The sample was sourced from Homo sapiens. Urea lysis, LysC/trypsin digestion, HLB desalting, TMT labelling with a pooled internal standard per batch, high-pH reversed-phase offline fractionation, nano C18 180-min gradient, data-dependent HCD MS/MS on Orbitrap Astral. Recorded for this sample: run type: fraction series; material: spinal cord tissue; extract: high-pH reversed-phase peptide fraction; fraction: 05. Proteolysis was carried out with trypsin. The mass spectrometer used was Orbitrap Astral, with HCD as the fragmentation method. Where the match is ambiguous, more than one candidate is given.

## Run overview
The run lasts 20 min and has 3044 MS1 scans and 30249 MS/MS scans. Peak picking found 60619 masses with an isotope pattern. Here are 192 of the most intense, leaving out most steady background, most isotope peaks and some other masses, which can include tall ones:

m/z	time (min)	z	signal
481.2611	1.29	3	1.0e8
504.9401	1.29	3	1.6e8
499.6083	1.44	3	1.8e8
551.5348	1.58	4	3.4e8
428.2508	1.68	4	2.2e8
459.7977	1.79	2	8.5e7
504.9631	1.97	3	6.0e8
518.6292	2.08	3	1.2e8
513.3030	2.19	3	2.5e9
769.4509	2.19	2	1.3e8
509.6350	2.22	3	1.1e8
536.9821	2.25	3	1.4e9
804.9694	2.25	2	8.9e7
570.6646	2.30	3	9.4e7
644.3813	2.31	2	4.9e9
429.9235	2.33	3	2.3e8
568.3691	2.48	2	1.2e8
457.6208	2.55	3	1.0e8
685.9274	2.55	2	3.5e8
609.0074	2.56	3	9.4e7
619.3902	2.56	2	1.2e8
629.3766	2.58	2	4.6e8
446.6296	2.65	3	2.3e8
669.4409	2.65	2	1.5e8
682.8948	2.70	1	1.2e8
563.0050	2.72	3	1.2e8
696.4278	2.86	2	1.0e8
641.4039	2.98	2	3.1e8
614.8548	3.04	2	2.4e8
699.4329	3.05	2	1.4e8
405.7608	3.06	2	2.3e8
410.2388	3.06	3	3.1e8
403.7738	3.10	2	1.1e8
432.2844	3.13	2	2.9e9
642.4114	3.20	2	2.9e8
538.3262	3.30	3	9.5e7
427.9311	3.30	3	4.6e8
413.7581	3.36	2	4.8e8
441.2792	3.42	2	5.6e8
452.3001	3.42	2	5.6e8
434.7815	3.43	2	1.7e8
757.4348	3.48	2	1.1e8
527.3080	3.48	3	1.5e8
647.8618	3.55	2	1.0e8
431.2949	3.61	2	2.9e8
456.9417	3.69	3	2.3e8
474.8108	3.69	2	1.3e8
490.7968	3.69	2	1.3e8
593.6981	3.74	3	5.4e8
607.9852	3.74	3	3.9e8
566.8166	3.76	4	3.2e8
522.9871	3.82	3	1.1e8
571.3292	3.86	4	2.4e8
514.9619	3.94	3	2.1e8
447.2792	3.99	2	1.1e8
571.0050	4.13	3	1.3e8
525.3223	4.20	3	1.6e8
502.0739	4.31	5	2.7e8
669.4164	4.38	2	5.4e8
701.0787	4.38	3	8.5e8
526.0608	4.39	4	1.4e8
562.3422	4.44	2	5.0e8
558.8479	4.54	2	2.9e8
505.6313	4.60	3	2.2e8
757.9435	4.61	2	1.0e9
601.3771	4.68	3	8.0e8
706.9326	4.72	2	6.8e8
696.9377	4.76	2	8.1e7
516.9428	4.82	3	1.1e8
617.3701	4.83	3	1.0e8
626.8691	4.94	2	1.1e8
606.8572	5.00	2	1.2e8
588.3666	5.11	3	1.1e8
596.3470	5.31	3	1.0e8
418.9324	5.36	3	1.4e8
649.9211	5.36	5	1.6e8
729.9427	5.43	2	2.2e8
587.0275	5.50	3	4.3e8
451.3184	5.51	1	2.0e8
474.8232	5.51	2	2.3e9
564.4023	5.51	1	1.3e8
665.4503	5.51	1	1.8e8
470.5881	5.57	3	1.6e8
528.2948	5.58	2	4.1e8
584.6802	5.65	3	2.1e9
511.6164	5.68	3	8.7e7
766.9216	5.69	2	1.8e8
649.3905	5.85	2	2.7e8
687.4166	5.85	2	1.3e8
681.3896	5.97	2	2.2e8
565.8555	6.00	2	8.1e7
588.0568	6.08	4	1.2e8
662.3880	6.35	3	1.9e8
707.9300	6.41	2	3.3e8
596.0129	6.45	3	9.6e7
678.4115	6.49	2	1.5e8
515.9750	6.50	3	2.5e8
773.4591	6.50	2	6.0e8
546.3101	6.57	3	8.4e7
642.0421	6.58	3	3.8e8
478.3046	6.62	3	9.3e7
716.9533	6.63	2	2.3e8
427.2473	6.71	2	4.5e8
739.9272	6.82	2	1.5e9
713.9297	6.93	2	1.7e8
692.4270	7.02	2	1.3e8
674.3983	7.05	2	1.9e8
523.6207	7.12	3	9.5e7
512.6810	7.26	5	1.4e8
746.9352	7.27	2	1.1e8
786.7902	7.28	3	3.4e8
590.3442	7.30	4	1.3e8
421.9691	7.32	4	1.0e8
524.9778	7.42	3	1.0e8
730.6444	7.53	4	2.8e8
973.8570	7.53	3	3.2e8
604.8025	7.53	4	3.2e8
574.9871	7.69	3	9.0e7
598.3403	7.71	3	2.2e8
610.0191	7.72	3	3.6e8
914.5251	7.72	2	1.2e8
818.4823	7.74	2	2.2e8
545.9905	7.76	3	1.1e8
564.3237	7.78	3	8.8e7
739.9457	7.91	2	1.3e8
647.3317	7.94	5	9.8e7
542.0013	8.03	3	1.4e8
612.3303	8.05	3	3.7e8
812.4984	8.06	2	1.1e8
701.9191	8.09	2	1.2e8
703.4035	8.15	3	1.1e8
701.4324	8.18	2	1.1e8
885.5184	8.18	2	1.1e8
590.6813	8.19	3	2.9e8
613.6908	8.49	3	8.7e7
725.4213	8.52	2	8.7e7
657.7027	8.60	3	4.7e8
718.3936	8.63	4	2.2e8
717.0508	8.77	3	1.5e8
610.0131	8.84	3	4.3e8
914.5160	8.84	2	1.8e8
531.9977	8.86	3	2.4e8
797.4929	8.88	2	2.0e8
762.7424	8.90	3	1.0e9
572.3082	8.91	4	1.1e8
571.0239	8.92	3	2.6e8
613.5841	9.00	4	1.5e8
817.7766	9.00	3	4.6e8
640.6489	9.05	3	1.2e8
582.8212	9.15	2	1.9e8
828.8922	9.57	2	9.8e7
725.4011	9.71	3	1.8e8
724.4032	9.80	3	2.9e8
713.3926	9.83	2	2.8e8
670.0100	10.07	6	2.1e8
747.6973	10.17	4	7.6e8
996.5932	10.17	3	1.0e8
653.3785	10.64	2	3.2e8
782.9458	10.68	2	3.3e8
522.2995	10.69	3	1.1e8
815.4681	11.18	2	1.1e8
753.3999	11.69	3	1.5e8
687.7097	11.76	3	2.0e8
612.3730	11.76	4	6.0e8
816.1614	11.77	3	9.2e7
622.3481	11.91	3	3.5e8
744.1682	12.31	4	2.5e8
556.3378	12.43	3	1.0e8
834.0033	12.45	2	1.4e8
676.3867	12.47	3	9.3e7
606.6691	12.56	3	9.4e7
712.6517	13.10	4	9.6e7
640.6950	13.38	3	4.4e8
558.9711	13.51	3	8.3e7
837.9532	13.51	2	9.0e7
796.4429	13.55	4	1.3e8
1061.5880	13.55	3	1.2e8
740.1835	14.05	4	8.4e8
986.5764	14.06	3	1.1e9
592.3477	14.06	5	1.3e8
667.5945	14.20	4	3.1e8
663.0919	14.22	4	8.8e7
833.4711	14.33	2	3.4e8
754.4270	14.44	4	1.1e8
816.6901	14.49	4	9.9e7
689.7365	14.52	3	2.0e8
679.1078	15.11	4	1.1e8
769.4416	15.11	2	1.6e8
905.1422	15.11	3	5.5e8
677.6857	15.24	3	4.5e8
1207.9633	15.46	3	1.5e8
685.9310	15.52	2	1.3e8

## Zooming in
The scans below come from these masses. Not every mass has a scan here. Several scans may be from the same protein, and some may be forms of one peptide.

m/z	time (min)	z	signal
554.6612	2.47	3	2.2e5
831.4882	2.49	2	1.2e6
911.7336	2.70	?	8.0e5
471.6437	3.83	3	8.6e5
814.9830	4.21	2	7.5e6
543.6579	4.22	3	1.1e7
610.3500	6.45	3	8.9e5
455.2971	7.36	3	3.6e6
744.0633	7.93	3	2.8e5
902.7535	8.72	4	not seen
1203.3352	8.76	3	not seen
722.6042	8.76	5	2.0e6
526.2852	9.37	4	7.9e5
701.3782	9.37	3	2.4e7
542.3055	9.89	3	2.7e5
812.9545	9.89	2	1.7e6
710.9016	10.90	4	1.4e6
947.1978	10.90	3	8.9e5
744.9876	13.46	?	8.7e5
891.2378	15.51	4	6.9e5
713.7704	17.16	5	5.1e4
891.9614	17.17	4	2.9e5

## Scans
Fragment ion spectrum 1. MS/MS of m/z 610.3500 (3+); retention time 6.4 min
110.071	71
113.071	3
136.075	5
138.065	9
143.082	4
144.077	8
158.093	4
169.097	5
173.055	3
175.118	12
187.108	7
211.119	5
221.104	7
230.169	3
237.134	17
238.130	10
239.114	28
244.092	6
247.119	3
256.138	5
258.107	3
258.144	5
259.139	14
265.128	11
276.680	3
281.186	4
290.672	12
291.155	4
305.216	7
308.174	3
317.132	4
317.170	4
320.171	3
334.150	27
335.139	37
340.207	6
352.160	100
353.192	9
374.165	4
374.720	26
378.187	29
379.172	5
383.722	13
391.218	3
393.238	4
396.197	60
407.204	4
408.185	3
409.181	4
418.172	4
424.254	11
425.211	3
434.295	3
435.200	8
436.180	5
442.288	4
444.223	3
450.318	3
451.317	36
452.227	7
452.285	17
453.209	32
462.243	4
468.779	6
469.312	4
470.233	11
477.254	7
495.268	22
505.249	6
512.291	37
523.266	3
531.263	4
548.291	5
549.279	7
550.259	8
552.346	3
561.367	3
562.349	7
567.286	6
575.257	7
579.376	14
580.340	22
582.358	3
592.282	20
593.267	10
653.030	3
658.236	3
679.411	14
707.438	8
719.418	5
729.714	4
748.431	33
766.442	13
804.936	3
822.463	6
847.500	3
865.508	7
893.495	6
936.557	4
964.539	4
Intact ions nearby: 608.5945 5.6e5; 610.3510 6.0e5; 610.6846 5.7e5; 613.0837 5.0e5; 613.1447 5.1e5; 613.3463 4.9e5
Peptide call: (+304.21)-FQVSVAADGAQK(+304.21), almost certain, 99%
Interpreted peaks:
305.216  intact tag
434.295  y1-17
451.317  y1
452.285  b1
552.346  a2
561.367  y2-18
562.349  y2-17
579.376  y2
580.340  b2
679.411  b3
707.438  y4
748.431  b4-18
766.442  b4
822.463  y5
847.500  b5-18
865.508  b5
893.495  y6
936.557  b6
964.539  y7

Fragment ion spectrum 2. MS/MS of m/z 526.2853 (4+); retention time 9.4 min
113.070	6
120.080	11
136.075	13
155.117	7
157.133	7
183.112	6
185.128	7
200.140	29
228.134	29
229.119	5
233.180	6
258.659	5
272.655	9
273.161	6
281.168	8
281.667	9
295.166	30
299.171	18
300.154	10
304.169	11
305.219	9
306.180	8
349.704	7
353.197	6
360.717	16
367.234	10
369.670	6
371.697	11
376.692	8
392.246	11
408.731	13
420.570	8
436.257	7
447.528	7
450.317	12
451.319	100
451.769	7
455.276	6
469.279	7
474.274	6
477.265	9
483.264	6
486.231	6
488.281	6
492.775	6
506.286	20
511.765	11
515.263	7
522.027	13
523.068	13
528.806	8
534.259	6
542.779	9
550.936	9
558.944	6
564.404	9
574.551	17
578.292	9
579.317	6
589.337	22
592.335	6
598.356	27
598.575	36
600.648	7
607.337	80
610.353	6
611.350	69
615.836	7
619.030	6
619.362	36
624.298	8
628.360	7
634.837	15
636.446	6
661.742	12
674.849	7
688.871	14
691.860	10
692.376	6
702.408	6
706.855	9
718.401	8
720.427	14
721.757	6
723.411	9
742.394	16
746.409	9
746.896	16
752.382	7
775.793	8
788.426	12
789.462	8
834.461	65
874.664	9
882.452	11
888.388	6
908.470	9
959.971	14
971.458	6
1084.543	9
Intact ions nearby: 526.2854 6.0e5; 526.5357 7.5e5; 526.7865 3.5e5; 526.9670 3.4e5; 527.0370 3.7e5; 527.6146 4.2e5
Peptide call: (+304.21)-SNTLNIALDNMC(+57.02)K(+304.21), almost certain, 99%
Interpreted peaks:
299.171  internal NIA
300.154  internal ALD
306.180  y2^2+
371.697  y3^2+
392.246  b1
451.319  y1
486.231  y5^2+
488.281  b2-18
506.286  b2
522.027  p-17^4+
534.259  y6-17^2+
542.779  y6^2+
578.292  y7^2+
607.337  b3
611.350  y2
634.837  y8^2+
691.860  y9^2+
702.408  b4-18
720.427  b4
742.394  y3
834.461  b5
971.458  y5
1084.543  y6

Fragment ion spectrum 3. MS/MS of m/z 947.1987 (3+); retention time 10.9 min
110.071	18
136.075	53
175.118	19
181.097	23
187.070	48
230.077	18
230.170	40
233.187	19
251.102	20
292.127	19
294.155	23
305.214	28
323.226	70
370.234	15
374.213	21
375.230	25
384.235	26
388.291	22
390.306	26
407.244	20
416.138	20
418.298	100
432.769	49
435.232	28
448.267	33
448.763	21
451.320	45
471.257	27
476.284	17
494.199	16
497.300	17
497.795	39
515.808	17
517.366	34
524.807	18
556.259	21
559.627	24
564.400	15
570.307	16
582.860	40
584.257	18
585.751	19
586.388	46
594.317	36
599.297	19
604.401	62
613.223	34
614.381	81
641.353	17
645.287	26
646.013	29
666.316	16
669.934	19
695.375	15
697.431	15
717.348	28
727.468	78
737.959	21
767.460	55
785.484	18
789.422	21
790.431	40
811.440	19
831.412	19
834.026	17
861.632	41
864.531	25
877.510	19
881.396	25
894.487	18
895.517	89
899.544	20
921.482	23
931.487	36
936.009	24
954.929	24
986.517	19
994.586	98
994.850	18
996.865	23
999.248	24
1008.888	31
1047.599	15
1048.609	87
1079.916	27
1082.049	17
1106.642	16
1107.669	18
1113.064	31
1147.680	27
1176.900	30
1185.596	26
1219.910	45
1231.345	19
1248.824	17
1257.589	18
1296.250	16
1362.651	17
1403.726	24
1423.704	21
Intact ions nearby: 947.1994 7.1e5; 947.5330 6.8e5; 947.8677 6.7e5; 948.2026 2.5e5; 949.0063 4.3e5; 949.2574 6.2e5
Peptide call: (+304.21)-IVSYQVIGEDNVAVPSHLYK(+304.21), almost certain, 99%
Interpreted peaks:
110.071  immonium H
136.075  immonium Y
305.214  intact tag
390.306  a1
416.138  internal GEDN
418.298  b1
432.769  y4^2+
435.232  internal PSHL
451.320  y1
476.284  y5^2+
515.808  y6-18^2+
517.366  b2
524.807  y6^2+
586.388  b3-18
604.401  b3
614.381  y2
727.468  y3
767.460  b4
864.531  y4
877.510  b5-18
895.517  b5
994.586  b6
1048.609  y6
1107.669  b7
1147.680  y7

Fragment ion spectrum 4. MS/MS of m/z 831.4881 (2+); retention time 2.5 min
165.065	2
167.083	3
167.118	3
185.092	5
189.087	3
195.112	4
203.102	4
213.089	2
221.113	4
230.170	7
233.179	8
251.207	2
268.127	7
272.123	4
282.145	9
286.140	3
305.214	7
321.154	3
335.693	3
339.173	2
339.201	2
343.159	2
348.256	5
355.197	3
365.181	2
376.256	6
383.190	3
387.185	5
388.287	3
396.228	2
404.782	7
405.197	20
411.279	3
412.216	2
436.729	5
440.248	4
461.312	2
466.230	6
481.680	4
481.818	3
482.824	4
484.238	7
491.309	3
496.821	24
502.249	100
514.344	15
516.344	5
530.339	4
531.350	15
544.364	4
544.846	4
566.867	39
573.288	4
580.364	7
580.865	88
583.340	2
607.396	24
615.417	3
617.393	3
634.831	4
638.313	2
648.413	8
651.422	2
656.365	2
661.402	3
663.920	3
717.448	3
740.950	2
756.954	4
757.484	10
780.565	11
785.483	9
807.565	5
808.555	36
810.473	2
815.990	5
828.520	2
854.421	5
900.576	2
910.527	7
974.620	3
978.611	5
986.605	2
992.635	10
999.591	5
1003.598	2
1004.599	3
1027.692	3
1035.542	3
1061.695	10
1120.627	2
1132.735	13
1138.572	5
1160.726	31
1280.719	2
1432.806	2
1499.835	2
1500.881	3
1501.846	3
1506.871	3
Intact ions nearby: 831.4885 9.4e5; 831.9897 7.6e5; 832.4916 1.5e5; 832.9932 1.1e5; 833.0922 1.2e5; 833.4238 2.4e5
Peptide call: (+304.21)-AK(+304.21)PSPAPPSTT, almost certain, 99%
Interpreted peaks:
167.118  internal PP-28
185.092  internal PS
189.087  internal ST
195.112  internal PP
203.102  y2-18
221.113  y2
268.127  internal PST-18
282.145  internal PSP
286.140  internal PST
305.214  intact tag
348.256  a1
376.256  b1
383.190  internal PPST
387.185  y4-18
405.197  y4
484.238  y5-18
502.249  y5
573.288  y6
580.865  b6^2+
617.393  internal K(+304.21)PS
780.565  a2
808.555  b2
854.421  y9
974.620  b4-18
992.635  b4
1132.735  a6
1160.726  b6

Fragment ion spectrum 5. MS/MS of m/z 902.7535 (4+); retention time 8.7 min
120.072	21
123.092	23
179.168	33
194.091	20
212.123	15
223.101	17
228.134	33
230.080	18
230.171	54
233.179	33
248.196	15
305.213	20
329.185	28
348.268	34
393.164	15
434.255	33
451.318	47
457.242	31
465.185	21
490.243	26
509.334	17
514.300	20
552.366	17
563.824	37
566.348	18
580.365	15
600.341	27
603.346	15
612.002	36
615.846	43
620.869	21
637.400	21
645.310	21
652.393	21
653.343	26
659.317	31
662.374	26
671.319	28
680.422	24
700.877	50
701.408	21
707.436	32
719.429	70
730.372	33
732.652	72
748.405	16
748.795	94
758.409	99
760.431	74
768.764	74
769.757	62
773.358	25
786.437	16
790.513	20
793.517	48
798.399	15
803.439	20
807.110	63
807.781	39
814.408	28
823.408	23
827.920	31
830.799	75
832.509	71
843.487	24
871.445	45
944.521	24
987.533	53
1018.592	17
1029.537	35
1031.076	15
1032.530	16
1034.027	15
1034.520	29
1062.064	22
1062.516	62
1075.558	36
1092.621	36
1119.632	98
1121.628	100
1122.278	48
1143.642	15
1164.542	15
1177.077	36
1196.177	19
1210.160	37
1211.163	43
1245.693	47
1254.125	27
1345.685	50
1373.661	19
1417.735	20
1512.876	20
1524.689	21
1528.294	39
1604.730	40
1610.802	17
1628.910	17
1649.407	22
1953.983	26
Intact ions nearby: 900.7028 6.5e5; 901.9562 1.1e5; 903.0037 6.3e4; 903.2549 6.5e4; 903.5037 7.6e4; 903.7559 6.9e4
Peptide call: (+304.21)-K(+304.21)MEEIC(+57.02)GGDK(+304.21)PFLAPNDLQTK(+304.21), highly likely, 90%
Interpreted peaks:
305.213  intact tag
451.318  y1
552.366  y2
563.824  b4^2+
652.393  y9^2+
680.422  y3
748.405  b8-18^2+
793.517  y4
1031.076  b10^2+
1119.632  y7
1610.802  b9-18

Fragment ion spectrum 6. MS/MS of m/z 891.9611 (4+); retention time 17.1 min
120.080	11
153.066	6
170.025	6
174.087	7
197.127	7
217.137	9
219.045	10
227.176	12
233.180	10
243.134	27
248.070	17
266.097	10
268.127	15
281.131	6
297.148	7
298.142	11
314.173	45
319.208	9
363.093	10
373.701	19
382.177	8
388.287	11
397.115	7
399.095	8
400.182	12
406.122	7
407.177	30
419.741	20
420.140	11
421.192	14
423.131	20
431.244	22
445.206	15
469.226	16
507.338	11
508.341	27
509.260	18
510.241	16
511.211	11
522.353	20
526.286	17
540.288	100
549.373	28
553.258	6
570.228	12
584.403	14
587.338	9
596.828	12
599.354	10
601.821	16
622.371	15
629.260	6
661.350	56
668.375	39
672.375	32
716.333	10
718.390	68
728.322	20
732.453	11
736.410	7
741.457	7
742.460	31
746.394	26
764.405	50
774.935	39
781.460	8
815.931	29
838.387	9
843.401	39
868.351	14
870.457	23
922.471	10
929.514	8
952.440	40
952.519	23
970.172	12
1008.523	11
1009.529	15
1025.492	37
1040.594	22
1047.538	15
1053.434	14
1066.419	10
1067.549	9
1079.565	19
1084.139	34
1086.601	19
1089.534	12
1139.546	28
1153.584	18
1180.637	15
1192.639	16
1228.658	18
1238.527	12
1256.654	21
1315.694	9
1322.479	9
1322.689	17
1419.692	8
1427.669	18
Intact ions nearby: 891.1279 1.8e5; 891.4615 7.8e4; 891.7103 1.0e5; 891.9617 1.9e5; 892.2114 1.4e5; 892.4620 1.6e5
Peptide call: (+304.21)-VADSSPFALELLISDDC(+57.02)FVLDNGLC(+57.02)GK(+304.21) selected as M+1, highly likely, 90%
Interpreted peaks:
120.080  immonium F
419.741  y5^2+
508.341  y2
668.375  y3
736.410  a5
746.394  b5-18
764.405  b5
781.460  y4
952.440  y14^2+
952.519  y6
1008.523  b7
1009.529  b7 isotope
1067.549  y7
1079.565  b8
1180.637  y8
1192.639  b9

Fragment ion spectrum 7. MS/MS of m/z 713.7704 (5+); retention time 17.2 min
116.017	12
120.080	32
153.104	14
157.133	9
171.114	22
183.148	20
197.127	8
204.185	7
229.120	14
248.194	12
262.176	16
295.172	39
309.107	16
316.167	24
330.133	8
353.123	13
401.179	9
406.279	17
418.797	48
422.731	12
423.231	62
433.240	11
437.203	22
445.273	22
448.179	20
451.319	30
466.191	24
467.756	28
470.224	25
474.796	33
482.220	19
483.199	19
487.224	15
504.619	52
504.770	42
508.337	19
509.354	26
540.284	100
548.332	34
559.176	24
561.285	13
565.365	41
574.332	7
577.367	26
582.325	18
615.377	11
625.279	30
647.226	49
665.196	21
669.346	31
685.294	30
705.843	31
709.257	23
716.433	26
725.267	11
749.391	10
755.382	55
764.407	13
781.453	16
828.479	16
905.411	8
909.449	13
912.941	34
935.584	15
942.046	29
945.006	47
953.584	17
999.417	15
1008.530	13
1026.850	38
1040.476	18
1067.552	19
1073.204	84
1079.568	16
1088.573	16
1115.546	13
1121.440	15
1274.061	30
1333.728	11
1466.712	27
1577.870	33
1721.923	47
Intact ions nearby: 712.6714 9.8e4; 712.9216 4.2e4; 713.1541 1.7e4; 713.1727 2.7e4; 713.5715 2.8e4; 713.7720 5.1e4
Peptide call: (+304.21)-VADSSPFALELLISDDC(+57.02)FVLDNGLC(+57.02)GK(+304.21) selected as M+1, highly likely, 90%
Interpreted peaks:
120.080  immonium F
451.319  y1
508.337  y2
764.407  b5
781.453  y4
1008.530  b7
1067.552  y7
1079.568  b8

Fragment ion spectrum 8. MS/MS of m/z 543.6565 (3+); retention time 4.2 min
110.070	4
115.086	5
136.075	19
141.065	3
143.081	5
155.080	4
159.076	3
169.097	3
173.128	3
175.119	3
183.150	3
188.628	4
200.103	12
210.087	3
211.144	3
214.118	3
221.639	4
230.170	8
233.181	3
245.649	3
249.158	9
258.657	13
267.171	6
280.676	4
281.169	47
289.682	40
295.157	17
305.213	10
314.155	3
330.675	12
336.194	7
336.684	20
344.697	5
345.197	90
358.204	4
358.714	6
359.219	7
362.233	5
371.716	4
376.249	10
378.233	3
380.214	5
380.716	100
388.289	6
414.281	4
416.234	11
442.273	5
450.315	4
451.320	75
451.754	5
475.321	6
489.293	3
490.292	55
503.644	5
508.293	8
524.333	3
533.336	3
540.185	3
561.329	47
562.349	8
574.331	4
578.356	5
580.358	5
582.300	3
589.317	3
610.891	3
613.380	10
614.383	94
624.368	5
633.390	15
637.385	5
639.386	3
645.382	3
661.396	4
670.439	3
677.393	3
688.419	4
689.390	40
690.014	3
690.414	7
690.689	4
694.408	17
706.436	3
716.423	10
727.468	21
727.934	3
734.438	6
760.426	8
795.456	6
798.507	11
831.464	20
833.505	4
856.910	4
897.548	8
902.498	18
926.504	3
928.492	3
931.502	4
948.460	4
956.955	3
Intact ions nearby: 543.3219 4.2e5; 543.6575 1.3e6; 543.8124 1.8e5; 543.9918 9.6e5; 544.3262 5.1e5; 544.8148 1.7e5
Peptide call: (+304.21)-ANAQAAALYK(+304.21), almost certain, 99%
Interpreted peaks:
136.075  immonium Y
214.118  internal AAA
305.213  intact tag
376.249  b1
451.320  y1
490.292  b2
533.336  a3
561.329  b3
614.383  y2
661.396  a4
689.390  b4
727.468  y3
760.426  b5
798.507  y4
831.464  b6
902.498  b7

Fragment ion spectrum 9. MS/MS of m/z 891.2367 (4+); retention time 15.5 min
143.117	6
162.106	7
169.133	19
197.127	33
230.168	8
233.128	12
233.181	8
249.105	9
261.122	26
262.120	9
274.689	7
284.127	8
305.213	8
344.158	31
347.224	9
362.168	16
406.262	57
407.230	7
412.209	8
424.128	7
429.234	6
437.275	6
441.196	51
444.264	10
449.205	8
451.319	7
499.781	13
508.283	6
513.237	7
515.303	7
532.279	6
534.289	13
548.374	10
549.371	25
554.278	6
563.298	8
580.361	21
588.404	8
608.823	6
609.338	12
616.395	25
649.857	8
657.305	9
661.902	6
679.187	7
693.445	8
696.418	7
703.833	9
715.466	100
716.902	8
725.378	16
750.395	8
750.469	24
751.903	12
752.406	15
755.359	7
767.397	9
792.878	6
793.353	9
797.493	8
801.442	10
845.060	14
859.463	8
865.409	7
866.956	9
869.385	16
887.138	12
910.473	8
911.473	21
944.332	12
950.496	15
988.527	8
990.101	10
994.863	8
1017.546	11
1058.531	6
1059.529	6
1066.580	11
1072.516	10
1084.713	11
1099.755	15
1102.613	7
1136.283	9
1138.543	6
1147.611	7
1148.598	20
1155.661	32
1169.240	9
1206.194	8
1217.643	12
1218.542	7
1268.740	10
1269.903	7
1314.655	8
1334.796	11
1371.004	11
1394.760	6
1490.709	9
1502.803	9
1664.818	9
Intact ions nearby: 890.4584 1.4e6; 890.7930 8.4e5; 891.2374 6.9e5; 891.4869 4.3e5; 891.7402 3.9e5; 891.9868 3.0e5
Peptide call: (+304.21)-TPIVPVEDLPYTLSMVATIDSQHGIEK(+304.21), almost certain, 99%
Interpreted peaks:
305.213  intact tag
344.158  internal PYT-18
347.224  y3^2+
362.168  internal PYT
406.262  b1
441.196  internal PVED
444.264  y5^2+
451.319  y1
499.781  y6-17^2+
554.278  internal PVEDL
580.361  y2
588.404  a3
616.395  b3
693.445  y3
715.466  b4
750.469  y4
751.903  y11^2+
752.406  y11^2+ isotope
801.442  y12^2+
866.956  y13^2+
910.473  y14^2+
1017.546  y16^2+
1102.613  y7
1147.611  y18^2+
1155.661  b8
1217.643  y8
1268.740  b9
1502.803  y11

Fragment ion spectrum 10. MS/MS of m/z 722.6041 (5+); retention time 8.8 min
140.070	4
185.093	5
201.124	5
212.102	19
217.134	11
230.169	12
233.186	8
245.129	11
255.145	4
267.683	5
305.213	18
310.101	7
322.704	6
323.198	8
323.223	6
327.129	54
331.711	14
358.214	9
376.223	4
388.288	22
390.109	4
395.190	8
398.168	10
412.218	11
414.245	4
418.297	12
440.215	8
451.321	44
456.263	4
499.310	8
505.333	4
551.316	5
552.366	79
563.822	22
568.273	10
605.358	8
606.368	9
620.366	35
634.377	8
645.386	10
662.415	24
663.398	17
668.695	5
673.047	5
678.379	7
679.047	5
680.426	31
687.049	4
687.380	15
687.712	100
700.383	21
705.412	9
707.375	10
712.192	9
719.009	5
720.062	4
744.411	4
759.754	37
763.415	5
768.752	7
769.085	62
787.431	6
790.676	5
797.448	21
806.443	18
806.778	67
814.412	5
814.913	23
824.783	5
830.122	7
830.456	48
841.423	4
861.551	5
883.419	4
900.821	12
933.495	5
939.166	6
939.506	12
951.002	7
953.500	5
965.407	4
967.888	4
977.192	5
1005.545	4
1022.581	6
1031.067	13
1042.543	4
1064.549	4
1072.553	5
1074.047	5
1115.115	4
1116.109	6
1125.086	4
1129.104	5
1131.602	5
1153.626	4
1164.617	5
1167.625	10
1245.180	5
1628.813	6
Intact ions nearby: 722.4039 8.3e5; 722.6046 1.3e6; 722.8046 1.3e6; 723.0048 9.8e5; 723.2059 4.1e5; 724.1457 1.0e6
Peptide call: (+304.21)-K(+304.21)MEEIC(+57.02)GGDK(+304.21)PFLAPNDLQTK(+304.21) selected as M+1, almost certain, 99%
Interpreted peaks:
212.102  internal PN
217.134  internal PF-28
245.129  internal PF
267.683  y2-18^2+
305.213  intact tag
327.129  internal PND
331.711  y3-18^2+
358.214  internal PFL
390.109  internal C(+57.02)GGD
398.168  internal APND
440.215  internal PNDL
451.321  y1
499.310  b3^2+
551.316  y7-18^2+
552.366  y2
563.822  b4^2+
568.273  internal PNDLQ
605.358  internal GDK(+304.21)
620.366  b5^2+
645.386  internal DK(+304.21)P
662.415  y3-18
663.398  y3-17
680.426  y3
687.712  b10^3+
700.383  b6^2+
720.062  b11^3+
769.085  b12^3+
806.778  b13^3+
814.913  b9^2+
830.456  b14^3+
900.821  b16^3+
939.166  b17^3+
939.506  b17^3+ isotope
1005.545  y6-17
1022.581  y6
1031.067  b10^2+
1245.180  b14^2+
1628.813  b9

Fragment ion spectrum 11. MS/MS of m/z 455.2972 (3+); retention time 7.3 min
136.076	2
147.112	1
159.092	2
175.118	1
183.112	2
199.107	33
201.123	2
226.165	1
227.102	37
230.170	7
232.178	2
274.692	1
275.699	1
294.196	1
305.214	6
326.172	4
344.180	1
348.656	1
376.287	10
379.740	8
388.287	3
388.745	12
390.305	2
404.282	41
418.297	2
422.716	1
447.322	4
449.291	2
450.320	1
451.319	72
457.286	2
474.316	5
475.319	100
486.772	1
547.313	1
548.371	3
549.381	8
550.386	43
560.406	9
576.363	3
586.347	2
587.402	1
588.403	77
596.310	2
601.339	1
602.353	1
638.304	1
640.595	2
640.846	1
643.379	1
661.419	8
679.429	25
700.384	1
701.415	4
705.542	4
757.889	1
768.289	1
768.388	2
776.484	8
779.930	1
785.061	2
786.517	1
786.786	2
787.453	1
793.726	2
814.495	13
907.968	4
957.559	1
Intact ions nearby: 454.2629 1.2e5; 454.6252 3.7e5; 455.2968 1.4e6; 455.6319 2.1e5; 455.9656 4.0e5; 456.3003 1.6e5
Peptide call: (+304.21)-VAIPEVK(+304.21), almost certain, 99%
Interpreted peaks:
199.107  internal PE-28
226.165  y1^2+
227.102  internal PE
275.699  y2^2+
305.214  intact tag
326.172  internal PEV
376.287  a1
379.740  y4-18^2+
388.745  y4^2+
404.282  b1
447.322  a2
449.291  p-18^3+
451.319  y1
475.319  b2
550.386  y2
560.406  a3
588.403  b3
661.419  y3-18
679.429  y3
776.484  y4
814.495  b5

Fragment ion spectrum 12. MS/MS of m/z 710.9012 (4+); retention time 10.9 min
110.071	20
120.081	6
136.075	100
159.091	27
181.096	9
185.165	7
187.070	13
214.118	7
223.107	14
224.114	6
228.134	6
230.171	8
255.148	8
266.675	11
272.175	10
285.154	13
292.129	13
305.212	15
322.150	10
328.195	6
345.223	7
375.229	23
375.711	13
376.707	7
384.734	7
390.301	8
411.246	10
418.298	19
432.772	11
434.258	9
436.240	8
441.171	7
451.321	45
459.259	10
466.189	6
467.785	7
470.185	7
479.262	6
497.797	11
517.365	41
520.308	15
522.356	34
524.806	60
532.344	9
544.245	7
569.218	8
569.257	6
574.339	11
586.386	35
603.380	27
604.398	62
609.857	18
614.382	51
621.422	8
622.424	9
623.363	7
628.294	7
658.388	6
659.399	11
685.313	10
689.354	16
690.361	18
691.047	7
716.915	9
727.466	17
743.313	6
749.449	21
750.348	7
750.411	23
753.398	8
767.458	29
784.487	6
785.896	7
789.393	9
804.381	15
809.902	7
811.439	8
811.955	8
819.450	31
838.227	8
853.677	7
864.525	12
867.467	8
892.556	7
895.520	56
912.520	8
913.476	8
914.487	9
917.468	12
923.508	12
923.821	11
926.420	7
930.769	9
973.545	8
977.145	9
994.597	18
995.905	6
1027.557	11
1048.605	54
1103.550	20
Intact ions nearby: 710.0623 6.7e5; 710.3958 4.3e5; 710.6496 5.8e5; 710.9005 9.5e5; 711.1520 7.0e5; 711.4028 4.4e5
Peptide call: (+304.21)-IVSYQVIGEDNVAVPSHLYK(+304.21) selected as M+1, almost certain, 99%
Interpreted peaks:
110.071  immonium H
136.075  immonium Y
187.070  internal GE
214.118  internal NV
228.134  internal QV
285.154  internal NVA
292.129  internal YQ
305.212  intact tag
322.150  internal PSH
390.301  a1
418.298  b1
432.772  y4^2+
451.321  y1
517.365  b2
524.806  y6^2+
574.339  y7^2+
586.386  b3-18
604.398  b3
609.857  y8^2+
614.382  y2
659.399  y9^2+
727.466  y3
749.449  b4-18
767.458  b4
864.525  y4
895.520  b5
914.487  y14-18^2+
923.508  y14^2+
994.597  b6
1048.605  y6

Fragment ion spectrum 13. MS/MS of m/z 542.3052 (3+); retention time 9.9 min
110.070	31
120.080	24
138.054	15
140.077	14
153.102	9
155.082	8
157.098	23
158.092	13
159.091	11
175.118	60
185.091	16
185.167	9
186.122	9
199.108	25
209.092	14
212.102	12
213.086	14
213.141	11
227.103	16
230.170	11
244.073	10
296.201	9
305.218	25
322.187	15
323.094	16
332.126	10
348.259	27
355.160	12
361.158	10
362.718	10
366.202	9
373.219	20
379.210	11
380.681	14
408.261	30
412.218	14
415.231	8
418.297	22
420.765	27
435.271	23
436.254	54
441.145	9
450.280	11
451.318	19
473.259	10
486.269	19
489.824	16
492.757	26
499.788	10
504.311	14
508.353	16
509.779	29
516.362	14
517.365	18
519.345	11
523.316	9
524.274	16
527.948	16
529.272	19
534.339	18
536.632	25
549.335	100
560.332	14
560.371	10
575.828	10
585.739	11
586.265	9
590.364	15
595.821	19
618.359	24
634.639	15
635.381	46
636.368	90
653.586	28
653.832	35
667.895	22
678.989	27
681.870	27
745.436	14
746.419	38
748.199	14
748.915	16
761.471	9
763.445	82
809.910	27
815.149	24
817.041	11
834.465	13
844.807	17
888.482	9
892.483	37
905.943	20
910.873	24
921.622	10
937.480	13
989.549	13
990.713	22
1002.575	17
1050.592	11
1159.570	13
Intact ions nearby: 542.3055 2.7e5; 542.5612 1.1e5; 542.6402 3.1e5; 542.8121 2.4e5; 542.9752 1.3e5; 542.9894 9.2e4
Peptide call: (+304.21)-MLSPEQTVIFR, almost certain, 99%
Interpreted peaks:
120.080  immonium F
158.092  y1-17
175.118  y1
322.187  y2
355.160  internal PEQ
373.219  y6-18^2+
408.261  a1
435.271  y3
436.254  b1
486.269  y8-18^2+
534.339  y4
536.632  p-17^3+
549.335  b2
618.359  b3-18
635.381  y5
636.368  b3
745.436  y6-18
746.419  y6-17
763.445  y6
892.483  y7
989.549  y8

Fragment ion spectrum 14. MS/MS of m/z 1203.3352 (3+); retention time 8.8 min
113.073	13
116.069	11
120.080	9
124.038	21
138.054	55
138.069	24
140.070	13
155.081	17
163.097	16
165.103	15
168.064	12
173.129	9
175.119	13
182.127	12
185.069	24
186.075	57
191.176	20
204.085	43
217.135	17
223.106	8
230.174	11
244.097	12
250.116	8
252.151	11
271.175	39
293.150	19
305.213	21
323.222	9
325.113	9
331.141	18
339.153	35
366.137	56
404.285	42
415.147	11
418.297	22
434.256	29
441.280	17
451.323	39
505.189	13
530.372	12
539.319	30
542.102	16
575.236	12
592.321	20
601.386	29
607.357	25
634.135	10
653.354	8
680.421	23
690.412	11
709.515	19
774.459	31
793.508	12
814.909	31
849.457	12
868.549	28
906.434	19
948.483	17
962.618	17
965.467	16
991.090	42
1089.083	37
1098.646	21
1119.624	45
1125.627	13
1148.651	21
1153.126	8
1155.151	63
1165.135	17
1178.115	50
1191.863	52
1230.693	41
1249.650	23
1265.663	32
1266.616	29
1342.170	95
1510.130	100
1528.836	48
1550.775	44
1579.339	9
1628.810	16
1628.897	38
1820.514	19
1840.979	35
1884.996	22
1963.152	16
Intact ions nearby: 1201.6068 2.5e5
The same neutral mass as scan 5, at another charge and at about the same time. Recurring here: scan 5's y1, y3, y4 and y7.
Peptide call: (+304.21)-K(+304.21)MEEIC(+57.02)GGDK(+304.21)PFLAPNDLQTK(+304.21), highly likely, 90%
Interpreted peaks:
120.080  immonium F
305.213  intact tag
451.323  y1
680.421  y3
709.515  a1
793.508  y4
814.909  b9^2+
868.549  b2
1119.624  y7
1153.126  b12^2+
1528.836  b19^2+
1579.339  b20^2+
1628.810  b9
1963.152  y12-17

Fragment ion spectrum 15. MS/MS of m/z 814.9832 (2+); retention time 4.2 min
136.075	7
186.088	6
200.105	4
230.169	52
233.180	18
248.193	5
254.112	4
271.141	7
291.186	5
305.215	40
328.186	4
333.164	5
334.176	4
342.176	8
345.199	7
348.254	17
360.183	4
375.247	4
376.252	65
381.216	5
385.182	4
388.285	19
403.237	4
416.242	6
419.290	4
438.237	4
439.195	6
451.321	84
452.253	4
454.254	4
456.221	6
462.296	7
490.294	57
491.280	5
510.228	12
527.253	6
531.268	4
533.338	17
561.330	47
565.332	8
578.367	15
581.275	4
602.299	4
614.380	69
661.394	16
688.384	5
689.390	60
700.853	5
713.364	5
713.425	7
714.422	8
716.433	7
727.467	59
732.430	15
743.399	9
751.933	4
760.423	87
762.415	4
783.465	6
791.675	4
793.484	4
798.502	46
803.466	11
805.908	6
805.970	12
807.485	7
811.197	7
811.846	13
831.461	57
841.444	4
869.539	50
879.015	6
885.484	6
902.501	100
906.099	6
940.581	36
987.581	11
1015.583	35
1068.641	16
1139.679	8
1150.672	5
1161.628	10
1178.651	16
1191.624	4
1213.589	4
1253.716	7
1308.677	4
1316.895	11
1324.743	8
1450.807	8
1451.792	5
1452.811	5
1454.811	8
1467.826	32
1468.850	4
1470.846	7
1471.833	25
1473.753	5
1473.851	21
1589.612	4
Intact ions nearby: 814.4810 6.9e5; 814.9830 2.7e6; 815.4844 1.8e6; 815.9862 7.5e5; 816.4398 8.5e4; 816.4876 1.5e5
The same neutral mass as scan 8, at another charge and at about the same time. The peaks in common include scan 8's b4, b5, b6, b7, y1, y2, y3 and y4.
Peptide call: (+304.21)-ANAQAAALYK(+304.21), almost certain, 99%
Interpreted peaks:
136.075  immonium Y
186.088  internal NA
200.105  internal AQ
271.141  internal AQA
305.215  intact tag
342.176  internal AQAA
348.254  a1
376.252  b1
385.182  internal NAQA
451.321  y1
462.296  a2
490.294  b2
533.338  a3
561.330  b3
614.380  y2
661.394  a4
689.390  b4
727.467  y3
732.430  a5
743.399  b5-17
760.423  b5
798.502  y4
803.466  a6
805.970  p-18^2+
831.461  b6
869.539  y5
885.484  b7-17
902.501  b7
940.581  y6
1015.583  b8
1068.641  y7
1139.679  y8
1161.628  b9-17
1178.651  b9
1253.716  y9

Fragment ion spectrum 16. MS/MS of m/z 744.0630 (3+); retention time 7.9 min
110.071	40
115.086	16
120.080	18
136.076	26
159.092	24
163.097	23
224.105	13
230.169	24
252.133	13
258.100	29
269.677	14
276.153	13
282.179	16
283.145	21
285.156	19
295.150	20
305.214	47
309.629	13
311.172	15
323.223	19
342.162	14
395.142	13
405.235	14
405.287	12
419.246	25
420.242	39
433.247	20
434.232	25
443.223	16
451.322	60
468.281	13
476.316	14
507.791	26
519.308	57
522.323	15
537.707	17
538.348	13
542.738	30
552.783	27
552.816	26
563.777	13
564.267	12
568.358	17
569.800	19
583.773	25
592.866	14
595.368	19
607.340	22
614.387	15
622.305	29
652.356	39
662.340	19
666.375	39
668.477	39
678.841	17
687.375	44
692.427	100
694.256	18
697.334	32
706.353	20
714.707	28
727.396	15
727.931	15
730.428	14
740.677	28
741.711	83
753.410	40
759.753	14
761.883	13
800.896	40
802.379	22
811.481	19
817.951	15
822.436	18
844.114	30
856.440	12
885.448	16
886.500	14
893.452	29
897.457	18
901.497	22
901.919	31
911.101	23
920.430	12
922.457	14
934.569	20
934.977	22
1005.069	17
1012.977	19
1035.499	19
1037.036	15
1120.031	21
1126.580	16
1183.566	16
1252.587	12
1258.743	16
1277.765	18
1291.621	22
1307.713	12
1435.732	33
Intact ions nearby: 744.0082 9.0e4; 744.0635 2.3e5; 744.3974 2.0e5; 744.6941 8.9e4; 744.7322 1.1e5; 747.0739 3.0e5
Peptide call: (+304.21)-DVFSC(+57.02)NVGNLQPGSK(+304.21), almost certain, 99%
Interpreted peaks:
120.080  immonium F
269.677  y2^2+
285.156  internal GNL
305.214  intact tag
420.242  b1
451.322  y1
519.308  b2
538.348  y2
552.816  y8^2+
595.368  y3
666.375  b3
692.427  y4
753.410  b4
856.440  y13^2+
897.457  y14-17^2+
1183.566  b8

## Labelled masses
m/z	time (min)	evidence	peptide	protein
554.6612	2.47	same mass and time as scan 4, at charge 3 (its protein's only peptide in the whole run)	(+304.21)-AK(+304.21)PSPAPPSTT	PEX19 (rests on one peptide)
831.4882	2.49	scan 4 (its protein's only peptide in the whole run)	(+304.21)-AK(+304.21)PSPAPPSTT	PEX19 (rests on one peptide)
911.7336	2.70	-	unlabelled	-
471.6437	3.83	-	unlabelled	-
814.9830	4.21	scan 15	(+304.21)-ANAQAAALYK(+304.21)	CAPG
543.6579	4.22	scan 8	(+304.21)-ANAQAAALYK(+304.21)	CAPG
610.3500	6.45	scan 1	(+304.21)-FQVSVAADGAQK(+304.21)	WNK1
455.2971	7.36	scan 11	(+304.21)-VAIPEVK(+304.21)	WNK1
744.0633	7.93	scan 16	(+304.21)-DVFSC(+57.02)NVGNLQPGSK(+304.21)	VWA5A
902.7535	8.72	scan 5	(+304.21)-K(+304.21)MEEIC(+57.02)GGDK(+304.21)PFLAPNDLQTK(+304.21)	ATL1
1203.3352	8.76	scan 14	(+304.21)-K(+304.21)MEEIC(+57.02)GGDK(+304.21)PFLAPNDLQTK(+304.21)	ATL1
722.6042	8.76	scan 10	(+304.21)-K(+304.21)MEEIC(+57.02)GGDK(+304.21)PFLAPNDLQTK(+304.21) selected as M+1	ATL1
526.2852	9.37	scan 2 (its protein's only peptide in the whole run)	(+304.21)-SNTLNIALDNMC(+57.02)K(+304.21)	CTNNA3 (rests on one peptide)
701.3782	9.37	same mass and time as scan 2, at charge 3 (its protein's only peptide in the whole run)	(+304.21)-SNTLNIALDNMC(+57.02)K(+304.21)	CTNNA3 (rests on one peptide)
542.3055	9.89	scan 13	(+304.21)-MLSPEQTVIFR	VWA5A
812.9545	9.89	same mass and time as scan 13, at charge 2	(+304.21)-MLSPEQTVIFR	VWA5A
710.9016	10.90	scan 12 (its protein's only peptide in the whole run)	(+304.21)-IVSYQVIGEDNVAVPSHLYK(+304.21) selected as M+1	EXOG (rests on one peptide)
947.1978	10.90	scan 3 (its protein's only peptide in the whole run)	(+304.21)-IVSYQVIGEDNVAVPSHLYK(+304.21)	EXOG (rests on one peptide)
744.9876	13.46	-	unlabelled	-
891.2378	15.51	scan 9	(+304.21)-TPIVPVEDLPYTLSMVATIDSQHGIEK(+304.21)	VWA5A
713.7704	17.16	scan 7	(+304.21)-VADSSPFALELLISDDC(+57.02)FVLDNGLC(+57.02)GK(+304.21) selected as M+1	CAPG
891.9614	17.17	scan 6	(+304.21)-VADSSPFALELLISDDC(+57.02)FVLDNGLC(+57.02)GK(+304.21) selected as M+1	CAPG

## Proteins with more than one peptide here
- Scans 1 and 11: 2 peptides of Serine/threonine-protein kinase WNK1 (WNK1, Q9H4A3). These scans cover residues 447-453 and 1860-1871 of its 2382 residues.
- Scans 6, 7, 8 and 15: 2 peptides of Macrophage-capping protein (CAPG, P40121). These scans cover residues 244-253 and 266-292 of its 348 residues.
- Scans 9, 13 and 16: 3 peptides of von Willebrand factor A domain-containing protein 5A (VWA5A, O00534). These scans cover residues 108-122, 168-194 and 483-493 of its 786 residues.